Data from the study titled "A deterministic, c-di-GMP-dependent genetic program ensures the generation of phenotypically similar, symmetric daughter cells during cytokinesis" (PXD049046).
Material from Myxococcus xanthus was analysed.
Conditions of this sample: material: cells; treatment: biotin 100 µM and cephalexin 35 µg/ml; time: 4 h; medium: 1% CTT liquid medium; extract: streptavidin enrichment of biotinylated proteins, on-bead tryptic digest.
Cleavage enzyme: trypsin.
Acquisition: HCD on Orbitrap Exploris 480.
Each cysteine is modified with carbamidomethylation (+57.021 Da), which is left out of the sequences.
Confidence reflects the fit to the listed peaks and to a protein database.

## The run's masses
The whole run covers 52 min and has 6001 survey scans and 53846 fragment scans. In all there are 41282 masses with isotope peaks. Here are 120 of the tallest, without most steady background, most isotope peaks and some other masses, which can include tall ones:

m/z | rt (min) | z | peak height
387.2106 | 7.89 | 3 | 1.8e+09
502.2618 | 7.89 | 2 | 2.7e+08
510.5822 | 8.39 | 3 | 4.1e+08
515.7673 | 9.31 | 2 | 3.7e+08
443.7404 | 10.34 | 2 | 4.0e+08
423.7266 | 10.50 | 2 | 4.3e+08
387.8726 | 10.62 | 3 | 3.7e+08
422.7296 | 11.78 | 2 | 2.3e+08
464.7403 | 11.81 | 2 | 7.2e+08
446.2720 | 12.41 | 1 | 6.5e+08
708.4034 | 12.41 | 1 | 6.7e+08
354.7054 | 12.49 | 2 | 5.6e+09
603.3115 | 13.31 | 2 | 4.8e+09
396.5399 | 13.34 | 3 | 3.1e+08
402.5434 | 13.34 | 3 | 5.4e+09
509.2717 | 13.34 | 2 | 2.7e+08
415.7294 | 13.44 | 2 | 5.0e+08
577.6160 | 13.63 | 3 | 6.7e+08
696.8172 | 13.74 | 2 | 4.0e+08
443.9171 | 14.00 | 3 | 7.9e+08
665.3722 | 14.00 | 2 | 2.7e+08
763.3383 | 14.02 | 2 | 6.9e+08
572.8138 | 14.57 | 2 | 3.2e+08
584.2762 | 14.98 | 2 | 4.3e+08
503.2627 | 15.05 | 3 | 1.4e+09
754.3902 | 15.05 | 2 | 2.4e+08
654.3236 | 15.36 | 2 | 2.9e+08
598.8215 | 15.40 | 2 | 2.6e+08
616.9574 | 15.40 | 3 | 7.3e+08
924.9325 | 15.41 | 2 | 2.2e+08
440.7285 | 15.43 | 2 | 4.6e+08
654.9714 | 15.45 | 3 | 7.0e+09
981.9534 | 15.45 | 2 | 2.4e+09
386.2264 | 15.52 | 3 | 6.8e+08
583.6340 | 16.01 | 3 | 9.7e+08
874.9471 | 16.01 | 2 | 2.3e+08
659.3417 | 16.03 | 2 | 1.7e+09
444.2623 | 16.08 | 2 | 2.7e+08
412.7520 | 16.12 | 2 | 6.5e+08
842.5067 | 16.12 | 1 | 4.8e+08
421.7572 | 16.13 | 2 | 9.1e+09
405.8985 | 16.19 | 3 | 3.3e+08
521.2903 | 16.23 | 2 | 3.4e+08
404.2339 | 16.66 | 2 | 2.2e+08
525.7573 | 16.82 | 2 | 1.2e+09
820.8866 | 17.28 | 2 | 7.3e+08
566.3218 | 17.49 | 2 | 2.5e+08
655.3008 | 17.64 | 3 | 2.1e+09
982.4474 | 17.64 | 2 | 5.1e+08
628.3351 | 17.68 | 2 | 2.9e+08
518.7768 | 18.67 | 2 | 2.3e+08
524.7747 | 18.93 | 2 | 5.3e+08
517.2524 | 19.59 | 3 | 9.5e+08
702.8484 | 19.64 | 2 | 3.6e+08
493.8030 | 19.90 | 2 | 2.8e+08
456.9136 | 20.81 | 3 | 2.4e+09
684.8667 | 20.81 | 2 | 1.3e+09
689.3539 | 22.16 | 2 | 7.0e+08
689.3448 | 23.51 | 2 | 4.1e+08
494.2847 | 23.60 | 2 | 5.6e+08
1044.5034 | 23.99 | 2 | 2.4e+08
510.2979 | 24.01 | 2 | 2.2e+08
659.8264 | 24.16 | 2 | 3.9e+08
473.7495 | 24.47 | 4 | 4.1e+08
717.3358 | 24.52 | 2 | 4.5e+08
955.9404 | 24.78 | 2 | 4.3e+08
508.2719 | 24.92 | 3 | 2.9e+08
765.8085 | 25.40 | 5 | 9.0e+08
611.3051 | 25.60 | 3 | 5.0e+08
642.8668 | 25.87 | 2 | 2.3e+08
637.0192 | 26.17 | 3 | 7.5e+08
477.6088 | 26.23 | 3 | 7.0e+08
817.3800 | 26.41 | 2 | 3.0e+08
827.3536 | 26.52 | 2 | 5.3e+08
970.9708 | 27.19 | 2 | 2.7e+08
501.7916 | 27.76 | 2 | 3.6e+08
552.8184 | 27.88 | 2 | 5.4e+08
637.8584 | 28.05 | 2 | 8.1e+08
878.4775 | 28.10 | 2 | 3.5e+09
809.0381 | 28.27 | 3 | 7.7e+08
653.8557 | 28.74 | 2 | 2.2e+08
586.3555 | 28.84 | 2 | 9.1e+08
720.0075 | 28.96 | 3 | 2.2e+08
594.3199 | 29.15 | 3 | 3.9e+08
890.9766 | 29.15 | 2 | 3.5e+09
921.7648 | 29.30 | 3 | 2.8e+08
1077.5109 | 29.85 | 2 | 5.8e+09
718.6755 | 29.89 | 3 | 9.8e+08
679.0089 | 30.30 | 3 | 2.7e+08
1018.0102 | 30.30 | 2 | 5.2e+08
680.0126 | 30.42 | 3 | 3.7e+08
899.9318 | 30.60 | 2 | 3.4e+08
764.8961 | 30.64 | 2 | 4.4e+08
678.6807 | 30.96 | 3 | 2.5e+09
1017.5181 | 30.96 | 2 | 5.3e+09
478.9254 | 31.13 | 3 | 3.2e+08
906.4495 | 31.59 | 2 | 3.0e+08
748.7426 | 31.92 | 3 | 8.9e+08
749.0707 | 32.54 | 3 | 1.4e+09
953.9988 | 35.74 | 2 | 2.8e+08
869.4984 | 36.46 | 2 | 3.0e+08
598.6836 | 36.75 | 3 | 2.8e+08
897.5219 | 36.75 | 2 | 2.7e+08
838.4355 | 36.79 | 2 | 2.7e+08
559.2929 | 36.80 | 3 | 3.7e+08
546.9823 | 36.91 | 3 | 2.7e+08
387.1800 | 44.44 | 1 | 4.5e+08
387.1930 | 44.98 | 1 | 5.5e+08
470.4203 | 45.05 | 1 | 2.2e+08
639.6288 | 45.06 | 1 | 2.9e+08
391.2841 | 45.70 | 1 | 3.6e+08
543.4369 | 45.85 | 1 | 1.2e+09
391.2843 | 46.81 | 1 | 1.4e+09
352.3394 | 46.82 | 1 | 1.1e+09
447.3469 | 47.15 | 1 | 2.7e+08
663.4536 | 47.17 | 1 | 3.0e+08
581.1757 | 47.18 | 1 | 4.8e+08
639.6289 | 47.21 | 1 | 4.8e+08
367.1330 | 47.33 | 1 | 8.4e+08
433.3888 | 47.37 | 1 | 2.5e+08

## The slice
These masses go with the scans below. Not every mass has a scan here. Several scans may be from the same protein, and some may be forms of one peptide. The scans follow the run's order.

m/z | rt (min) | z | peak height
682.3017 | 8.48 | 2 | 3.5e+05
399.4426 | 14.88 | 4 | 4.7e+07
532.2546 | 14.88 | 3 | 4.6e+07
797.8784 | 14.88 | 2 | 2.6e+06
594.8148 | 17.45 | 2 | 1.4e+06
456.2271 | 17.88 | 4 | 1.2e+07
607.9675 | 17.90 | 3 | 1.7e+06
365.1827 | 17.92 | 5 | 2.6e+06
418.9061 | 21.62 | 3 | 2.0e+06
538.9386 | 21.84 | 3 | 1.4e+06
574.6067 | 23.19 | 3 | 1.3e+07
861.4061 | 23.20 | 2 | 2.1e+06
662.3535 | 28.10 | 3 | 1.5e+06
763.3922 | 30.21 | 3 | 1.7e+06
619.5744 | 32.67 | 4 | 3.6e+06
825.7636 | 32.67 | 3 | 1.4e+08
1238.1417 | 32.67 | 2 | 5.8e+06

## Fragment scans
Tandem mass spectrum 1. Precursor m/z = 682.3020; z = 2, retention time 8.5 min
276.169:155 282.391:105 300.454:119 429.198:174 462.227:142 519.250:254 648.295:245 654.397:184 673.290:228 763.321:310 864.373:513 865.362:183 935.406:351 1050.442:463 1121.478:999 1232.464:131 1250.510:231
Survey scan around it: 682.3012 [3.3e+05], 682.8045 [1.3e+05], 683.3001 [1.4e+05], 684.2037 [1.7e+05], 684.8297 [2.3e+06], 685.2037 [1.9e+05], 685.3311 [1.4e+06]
Sequence: IEADATDEGGETR
Probability: 99%
Source protein: Alpha-2-macroglobulin (BHS09_14340, A0AAE6FZF3)
Explained peaks:
276.169	y2
462.227	y4
519.250	y5
648.295	y6
763.321	y7
864.373	y8
935.406	y9
1050.442	y10
1121.478	y11
1250.510	y12
429.198	b4
673.290	parent-H2O++

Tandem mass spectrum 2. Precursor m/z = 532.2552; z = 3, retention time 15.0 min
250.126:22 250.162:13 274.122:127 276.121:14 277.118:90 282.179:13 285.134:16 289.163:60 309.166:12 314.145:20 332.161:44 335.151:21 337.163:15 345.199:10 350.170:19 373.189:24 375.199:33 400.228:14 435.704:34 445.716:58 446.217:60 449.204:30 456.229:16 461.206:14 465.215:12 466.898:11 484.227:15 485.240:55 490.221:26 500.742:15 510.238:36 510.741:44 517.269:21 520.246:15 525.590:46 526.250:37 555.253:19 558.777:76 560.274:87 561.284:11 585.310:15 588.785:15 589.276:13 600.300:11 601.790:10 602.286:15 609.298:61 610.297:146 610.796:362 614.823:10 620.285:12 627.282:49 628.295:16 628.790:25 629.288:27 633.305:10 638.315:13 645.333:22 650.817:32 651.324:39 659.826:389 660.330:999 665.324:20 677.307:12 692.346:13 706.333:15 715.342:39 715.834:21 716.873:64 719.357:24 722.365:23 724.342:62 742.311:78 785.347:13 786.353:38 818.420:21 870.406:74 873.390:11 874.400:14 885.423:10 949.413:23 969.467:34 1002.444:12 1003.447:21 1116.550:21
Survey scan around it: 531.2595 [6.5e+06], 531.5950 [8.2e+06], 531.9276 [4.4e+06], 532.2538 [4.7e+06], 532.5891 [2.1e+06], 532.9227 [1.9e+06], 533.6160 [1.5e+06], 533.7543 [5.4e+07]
Sequence: FETTFVKDHDEAR
Probability: 99%
Source protein: STAS/SEC14 domain-containing protein (MXAN_7297, Q1CW13)
Explained peaks:
375.199	y3
490.221	y4
627.282	y5
314.145	y5++
742.311	y6
870.406	y7
435.704	y7++
969.467	y8
485.240	y8++
1116.550	y9
558.777	y9++
609.298	y10++
659.826	y11++
724.342	y12++
277.118	b2
600.300	y10-H2O++
650.817	y11-H2O++
715.342	y12-H2O++
715.834	y12-NH3++
461.206	b4-H2O
350.170	a3
526.250	parent-H2O+++
651.324	y11-H2O++ iso1

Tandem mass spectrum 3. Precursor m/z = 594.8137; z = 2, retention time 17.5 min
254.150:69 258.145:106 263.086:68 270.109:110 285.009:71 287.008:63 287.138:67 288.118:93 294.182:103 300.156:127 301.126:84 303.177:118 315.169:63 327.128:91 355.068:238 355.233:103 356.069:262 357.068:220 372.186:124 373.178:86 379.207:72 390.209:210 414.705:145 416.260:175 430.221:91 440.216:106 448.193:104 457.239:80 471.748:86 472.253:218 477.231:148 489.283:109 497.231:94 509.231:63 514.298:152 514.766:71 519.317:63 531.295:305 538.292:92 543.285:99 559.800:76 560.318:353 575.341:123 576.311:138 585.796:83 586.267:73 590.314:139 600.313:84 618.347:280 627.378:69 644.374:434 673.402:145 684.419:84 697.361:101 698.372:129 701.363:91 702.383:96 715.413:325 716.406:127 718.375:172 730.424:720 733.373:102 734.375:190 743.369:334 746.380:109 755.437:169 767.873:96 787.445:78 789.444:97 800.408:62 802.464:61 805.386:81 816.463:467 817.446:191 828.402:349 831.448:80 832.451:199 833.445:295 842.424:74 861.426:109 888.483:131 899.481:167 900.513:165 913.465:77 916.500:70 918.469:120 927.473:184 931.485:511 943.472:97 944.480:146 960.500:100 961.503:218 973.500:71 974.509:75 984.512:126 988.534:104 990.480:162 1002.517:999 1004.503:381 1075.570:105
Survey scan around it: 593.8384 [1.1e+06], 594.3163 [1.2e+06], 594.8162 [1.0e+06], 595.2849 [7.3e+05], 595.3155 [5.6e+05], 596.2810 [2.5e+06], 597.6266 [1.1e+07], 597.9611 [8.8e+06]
Sequence: SVADTAIDLQR
Probability: 99%
Source protein: Methyl-accepting chemotaxis protein (HNV28_37350, A0A7Y4IR46)
Explained peaks:
303.177	y2
416.260	y3
531.295	y4
644.374	y5
715.413	y6
816.463	y7
931.485	y8
1002.517	y9
258.145	b3
373.178	b4
698.372	y6-NH3
913.465	y8-H2O
457.239	y8-H2O++
984.512	y9-H2O
300.156	int(AID)
Likely interfering peptide: EGTGLGLAVSQR, 2+, precursor 594.32. Ions: b3 288.118, y3 390.209, y5 560.318, y6 673.402, y7 730.424

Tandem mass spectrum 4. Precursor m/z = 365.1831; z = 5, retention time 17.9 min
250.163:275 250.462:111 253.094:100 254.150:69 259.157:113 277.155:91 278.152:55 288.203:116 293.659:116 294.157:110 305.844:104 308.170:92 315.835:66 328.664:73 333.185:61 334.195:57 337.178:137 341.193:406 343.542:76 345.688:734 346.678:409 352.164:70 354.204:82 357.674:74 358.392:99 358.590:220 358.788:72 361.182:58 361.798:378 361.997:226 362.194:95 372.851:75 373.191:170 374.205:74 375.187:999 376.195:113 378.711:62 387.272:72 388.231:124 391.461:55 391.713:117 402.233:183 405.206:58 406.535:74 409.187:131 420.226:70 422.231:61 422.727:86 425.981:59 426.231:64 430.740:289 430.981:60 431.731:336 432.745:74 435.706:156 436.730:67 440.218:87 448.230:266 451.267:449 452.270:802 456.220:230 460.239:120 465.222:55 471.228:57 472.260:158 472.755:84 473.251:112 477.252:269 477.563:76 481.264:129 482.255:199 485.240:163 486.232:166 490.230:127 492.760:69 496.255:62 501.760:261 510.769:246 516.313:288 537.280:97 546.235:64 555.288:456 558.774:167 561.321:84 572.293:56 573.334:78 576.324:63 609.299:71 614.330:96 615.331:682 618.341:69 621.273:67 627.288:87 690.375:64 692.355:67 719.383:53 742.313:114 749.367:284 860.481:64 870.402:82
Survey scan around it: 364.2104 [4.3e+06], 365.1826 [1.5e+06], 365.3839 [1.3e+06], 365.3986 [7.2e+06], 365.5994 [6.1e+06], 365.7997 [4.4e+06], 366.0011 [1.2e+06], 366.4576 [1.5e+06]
Against scan 2, this peptide measures about 227.14 Da heavier. Recurring here: that scan's y4, y5, y6, y7, y7++, y8++, y9++ and y10++.
Sequence: ARFETTFVKDHDEAR
Probability: 90%
Source protein: STAS/SEC14 domain-containing protein (MXAN_7297, Q1CW13)
Explained peaks:
490.230	y4
627.288	y5
742.313	y6
870.402	y7
435.706	y7++
485.240	y8++
558.774	y9++
372.851	y9+++
609.299	y10++
406.535	y10+++
440.218	y11+++
Likely interfering peptide: NKPHVNIGTIGHVDHGK, 5+, precursor 365.40. Ions: y3 341.193, y4 456.220, y5 555.288, b5 576.324, y7 749.367

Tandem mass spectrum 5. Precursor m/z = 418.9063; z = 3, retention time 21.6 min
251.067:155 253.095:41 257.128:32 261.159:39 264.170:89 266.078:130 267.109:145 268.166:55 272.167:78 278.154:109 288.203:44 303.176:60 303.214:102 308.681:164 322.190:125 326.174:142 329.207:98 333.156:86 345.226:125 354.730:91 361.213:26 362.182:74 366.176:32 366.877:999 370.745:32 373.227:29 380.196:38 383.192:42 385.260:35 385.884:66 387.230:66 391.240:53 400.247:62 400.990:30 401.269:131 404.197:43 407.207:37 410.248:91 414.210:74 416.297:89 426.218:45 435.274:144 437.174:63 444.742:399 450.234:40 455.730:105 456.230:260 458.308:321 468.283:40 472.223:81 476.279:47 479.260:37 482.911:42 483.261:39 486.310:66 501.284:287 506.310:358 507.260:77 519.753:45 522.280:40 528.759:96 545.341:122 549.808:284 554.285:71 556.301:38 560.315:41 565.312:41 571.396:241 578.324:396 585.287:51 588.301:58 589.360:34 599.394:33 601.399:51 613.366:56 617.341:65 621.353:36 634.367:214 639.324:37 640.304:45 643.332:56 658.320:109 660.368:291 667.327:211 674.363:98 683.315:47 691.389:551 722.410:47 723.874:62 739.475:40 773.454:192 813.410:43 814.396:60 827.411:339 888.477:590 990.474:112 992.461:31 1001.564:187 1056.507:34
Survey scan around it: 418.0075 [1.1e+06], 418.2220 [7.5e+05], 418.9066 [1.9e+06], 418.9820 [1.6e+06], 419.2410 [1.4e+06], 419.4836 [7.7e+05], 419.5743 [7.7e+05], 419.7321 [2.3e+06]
Sequence: VGPIDLDEIKR
Probability: 99%
Source protein: STAS/SEC14 domain-containing protein (MXAN_7297, Q1CW13)
Explained peaks:
303.214	y2
416.297	y3
545.341	y4
660.368	y5
773.454	y6
387.230	y6++
888.477	y7
444.742	y7++
1001.564	y8
501.284	y8++
549.808	y9++
366.877	y9+++
578.324	y10++
385.884	y10+++
264.170	y4-H2O++
268.166	int(GPI)
383.192	int(GPID)
554.285	int(PIDLD)

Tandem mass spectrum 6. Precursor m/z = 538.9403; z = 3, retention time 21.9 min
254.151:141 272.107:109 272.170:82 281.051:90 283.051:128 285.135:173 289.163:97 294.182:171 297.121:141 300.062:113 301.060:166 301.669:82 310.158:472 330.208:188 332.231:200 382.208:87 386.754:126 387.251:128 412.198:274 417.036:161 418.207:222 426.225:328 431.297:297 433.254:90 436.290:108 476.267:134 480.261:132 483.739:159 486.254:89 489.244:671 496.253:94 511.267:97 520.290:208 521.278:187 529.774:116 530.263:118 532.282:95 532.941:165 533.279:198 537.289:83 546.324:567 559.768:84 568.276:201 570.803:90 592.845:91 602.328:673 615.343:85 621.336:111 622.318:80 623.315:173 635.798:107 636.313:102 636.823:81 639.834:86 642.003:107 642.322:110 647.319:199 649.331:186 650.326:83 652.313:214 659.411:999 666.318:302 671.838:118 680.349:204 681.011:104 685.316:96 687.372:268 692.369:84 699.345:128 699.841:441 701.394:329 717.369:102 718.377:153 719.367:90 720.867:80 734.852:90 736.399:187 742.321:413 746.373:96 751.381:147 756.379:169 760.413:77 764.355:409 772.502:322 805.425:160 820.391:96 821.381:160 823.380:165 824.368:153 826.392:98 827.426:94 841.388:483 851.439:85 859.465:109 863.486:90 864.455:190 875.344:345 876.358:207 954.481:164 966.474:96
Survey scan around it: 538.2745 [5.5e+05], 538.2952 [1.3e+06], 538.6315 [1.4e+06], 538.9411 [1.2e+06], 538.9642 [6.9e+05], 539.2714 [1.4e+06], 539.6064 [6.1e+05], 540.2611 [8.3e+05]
Sequence: RYLSEN[Deamidated]GKADWFK
Probability: 70%
Also possible: something unlisted, 30%
Source protein: STAS/SEC14 domain-containing protein (MXAN_7297, Q1CW13), if the peptide is right
Explained peaks:
294.182	y2
480.261	y3
666.318	y5
851.439	y7
426.225	y7++
966.474	y8
483.739	y8++
433.254	b3
520.290	b4
649.331	b5
764.355	b6
821.381	b7
568.276	b10++
734.852	b12++
559.768	b10-NH3++
652.313	b11-H2O++
621.336	a5
532.941	parent-H2O+++
533.279	parent-H2O+++ iso1

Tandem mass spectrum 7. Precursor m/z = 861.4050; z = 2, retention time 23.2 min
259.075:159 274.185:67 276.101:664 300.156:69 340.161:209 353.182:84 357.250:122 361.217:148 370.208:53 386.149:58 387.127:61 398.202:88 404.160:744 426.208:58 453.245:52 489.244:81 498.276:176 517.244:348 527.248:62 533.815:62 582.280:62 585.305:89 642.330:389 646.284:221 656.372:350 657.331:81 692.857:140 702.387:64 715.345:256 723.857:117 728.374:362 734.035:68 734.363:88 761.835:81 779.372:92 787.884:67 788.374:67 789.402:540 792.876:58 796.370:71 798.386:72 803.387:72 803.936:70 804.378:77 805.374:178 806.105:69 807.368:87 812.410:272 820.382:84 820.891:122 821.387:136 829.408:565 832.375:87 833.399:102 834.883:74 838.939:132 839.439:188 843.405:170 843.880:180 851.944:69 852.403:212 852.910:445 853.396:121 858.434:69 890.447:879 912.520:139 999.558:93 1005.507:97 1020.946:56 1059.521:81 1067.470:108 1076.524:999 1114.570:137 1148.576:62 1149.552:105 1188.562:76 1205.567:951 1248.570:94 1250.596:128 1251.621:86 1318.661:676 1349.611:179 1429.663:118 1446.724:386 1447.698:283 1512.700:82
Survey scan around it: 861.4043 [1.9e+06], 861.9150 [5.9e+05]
Sequence: M[Oxidation]QQLEWTFGSHSVR
Probability: 99%
Source protein: STAS/SEC14 domain-containing protein (MXAN_7297, Q1CW13)
Explained peaks:
274.185	y2
361.217	y3
498.276	y4
585.305	y5
642.330	y6
789.402	y7
890.447	y8
1076.524	y9
1205.567	y10
1318.661	y11
1446.724	y12
723.857	y12++
787.884	y13++
276.101	b2
404.160	b3
517.244	b4
646.284	b5
832.375	b6
1429.663	y12-NH3
715.345	y12-NH3++
779.372	y13-NH3++
259.075	b2-NH3
340.161	b3-CH4SO
386.149	b3-H2O
387.127	b3-NH3
453.245	b4-CH4SO
489.244	a4
829.408	parent-CH4SO++
852.403	parent-H2O++
370.208	int(QQL)

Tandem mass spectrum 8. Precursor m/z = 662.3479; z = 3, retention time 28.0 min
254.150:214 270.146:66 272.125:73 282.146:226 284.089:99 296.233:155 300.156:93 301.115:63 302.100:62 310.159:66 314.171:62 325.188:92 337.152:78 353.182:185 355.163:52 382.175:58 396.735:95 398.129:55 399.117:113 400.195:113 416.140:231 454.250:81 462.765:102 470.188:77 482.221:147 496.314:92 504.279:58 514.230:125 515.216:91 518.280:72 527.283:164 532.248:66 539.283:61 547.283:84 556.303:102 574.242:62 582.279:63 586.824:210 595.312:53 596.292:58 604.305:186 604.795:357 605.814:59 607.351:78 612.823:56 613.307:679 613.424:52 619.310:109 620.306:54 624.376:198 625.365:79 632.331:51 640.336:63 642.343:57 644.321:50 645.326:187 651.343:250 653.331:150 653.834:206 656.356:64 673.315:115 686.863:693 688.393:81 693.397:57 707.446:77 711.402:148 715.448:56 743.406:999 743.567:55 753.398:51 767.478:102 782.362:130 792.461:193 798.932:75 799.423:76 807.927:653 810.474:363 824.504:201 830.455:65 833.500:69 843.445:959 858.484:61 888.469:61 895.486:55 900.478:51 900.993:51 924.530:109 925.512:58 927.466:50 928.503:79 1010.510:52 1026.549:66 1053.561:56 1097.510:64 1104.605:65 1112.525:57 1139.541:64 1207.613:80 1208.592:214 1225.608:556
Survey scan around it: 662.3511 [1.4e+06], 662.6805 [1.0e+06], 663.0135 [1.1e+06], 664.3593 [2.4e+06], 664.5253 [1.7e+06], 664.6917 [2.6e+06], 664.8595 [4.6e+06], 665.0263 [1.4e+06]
Sequence: EGIAELAEGREDLTNIVR
Probability: 90%
Source protein: Methyl-accepting chemotaxis protein (HNV28_37350, A0A7Y4IR46)
Explained peaks:
715.448	y6
586.824	y10++
651.343	y11++
686.863	y12++
743.406	y13++
807.927	y14++
843.445	y15++
928.503	y17++
300.156	b3
642.343	y11-H2O++
282.146	b3-H2O
353.182	b4-H2O
482.221	b5-H2O
595.312	b6-H2O
314.171	int(IAE)

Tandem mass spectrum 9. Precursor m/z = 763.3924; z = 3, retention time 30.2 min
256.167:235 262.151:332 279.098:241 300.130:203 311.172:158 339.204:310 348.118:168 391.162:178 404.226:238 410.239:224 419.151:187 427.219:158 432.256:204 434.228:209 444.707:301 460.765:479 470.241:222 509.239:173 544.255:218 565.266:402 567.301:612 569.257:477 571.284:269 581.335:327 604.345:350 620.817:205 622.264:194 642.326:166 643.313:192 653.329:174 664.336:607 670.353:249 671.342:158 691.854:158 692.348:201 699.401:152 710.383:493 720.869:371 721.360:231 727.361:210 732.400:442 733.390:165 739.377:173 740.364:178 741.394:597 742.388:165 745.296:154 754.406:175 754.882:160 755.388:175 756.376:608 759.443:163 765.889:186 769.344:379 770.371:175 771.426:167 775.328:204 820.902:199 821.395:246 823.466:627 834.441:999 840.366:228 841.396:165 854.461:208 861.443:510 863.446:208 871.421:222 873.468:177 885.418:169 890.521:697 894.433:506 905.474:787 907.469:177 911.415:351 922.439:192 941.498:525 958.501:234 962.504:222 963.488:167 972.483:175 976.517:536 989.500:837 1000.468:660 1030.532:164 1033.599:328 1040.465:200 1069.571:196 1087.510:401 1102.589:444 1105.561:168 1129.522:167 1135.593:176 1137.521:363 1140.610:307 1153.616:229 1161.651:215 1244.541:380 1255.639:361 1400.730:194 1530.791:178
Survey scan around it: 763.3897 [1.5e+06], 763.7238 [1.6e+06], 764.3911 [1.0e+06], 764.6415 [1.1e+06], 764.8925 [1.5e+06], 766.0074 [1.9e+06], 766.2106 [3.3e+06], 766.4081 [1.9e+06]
Sequence: NNASSTEAIQAVIQEQTAAVSR
Probability: 90%
Source protein: Methyl-accepting chemotaxis protein (HNV28_37350, A0A7Y4IR46)
Explained peaks:
262.151	y2
432.256	y4
604.345	y6
732.400	y7
861.443	y8
989.500	y9
1102.589	y10
1400.730	y13
1030.532	y20++
300.130	b3
775.328	b8
1087.510	b11
972.483	y9-NH3
Likely interfering peptide: GVVTAGNASPLTDGAAAAVVMSEAK, 3+, precursor 763.06. Ions: b3 256.167, y4 434.228, y5 565.266, y6 664.336, b8 670.353, y8 834.441, y9 905.474, y10 976.517, y16 1530.791

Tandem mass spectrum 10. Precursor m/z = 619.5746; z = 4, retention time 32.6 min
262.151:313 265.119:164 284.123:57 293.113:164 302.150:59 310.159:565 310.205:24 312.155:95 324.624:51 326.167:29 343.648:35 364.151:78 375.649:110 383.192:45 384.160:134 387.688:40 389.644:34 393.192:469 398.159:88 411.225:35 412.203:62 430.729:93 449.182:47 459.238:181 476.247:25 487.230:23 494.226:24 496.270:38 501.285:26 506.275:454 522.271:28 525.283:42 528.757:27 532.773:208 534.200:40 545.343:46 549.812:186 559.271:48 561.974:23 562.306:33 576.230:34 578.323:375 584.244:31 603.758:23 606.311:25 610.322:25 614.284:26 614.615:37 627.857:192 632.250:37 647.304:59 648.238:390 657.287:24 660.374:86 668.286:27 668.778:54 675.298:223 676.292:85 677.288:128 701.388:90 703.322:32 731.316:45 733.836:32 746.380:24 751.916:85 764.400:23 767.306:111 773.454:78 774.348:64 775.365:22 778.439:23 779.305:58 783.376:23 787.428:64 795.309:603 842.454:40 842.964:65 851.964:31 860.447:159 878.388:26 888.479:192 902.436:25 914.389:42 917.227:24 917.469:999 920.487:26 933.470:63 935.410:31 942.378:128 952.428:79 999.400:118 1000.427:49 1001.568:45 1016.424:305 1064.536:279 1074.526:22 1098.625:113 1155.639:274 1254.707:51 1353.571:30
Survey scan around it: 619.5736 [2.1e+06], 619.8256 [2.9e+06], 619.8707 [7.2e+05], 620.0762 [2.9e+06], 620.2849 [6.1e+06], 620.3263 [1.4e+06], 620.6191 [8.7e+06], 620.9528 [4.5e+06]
Against scan 5, this peptide measures about 1220.57 Da heavier. Shared peaks include that scan's y4, y5, y6, y7, y8, y8++, y9++ and y10++.
Sequence: YEAPDVVQATFVGPIDLDEIKR
Probability: 99%
Source protein: STAS/SEC14 domain-containing protein (MXAN_7297, Q1CW13)
Explained peaks:
545.343	y4
660.374	y5
773.454	y6
888.479	y7
1001.568	y8
501.285	y8++
1098.625	y9
549.812	y9++
1155.639	y10
578.323	y10++
1254.707	y11
627.857	y11++
701.388	y12++
751.916	y13++
787.428	y14++
293.113	b2
364.151	b3
576.230	b5
675.298	b6
902.436	b8
778.439	y14-H2O++
842.454	y15-H2O++
657.287	b6-H2O
265.119	a2
647.304	a6
284.123	int(APD)
312.155	int(PDV)
383.192	int(APDV)
411.225	int(PDVV)
610.322	int(PDVVQA)

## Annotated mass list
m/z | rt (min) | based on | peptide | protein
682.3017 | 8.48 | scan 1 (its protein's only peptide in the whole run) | IEADATDEGGETR | Alpha-2-macroglobulin (A0AAE6FZF3) (rests on one peptide)
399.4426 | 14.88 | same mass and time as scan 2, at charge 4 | FETTFVKDHDEAR | STAS/SEC14 domain-containing protein (Q1CW13)
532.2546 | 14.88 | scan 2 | FETTFVKDHDEAR | STAS/SEC14 domain-containing protein (Q1CW13)
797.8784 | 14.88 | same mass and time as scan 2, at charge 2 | FETTFVKDHDEAR | STAS/SEC14 domain-containing protein (Q1CW13)
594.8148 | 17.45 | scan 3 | SVADTAIDLQR | Methyl-accepting chemotaxis protein (A0A7Y4IR46)
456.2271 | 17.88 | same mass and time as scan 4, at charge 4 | ARFETTFVKDHDEAR | STAS/SEC14 domain-containing protein (Q1CW13)
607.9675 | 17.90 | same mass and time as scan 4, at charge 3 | ARFETTFVKDHDEAR | STAS/SEC14 domain-containing protein (Q1CW13)
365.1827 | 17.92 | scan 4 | ARFETTFVKDHDEAR | STAS/SEC14 domain-containing protein (Q1CW13)
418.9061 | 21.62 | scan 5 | VGPIDLDEIKR | STAS/SEC14 domain-containing protein (Q1CW13)
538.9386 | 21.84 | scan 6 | RYLSEN[Deamidated]GKADWFK (uncertain) | STAS/SEC14 domain-containing protein (Q1CW13), if the peptide is right
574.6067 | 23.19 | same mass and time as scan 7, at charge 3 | M[Oxidation]QQLEWTFGSHSVR | STAS/SEC14 domain-containing protein (Q1CW13)
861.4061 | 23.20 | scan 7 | M[Oxidation]QQLEWTFGSHSVR | STAS/SEC14 domain-containing protein (Q1CW13)
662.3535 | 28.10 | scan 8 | EGIAELAEGREDLTNIVR | Methyl-accepting chemotaxis protein (A0A7Y4IR46)
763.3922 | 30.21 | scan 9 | NNASSTEAIQAVIQEQTAAVSR | Methyl-accepting chemotaxis protein (A0A7Y4IR46)
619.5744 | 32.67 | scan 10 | YEAPDVVQATFVGPIDLDEIKR | STAS/SEC14 domain-containing protein (Q1CW13)
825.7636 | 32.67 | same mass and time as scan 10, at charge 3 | YEAPDVVQATFVGPIDLDEIKR | STAS/SEC14 domain-containing protein (Q1CW13)
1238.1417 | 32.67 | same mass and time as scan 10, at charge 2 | YEAPDVVQATFVGPIDLDEIKR | STAS/SEC14 domain-containing protein (Q1CW13)

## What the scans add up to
- Scans 2, 4, 5, 7 and 10: 5 peptides of STAS/SEC14 domain-containing protein (MXAN_7297, Q1CW13). These scans cover residues 14-49 and 121-135 of its 150 residues. Scan 6 may belong here too.
- Scans 3, 8 and 9: 3 peptides of Methyl-accepting chemotaxis protein (HNV28_37350, A0A7Y4IR46). These scans cover residues 162-172, 351-368 and 414-435 of its 461 residues.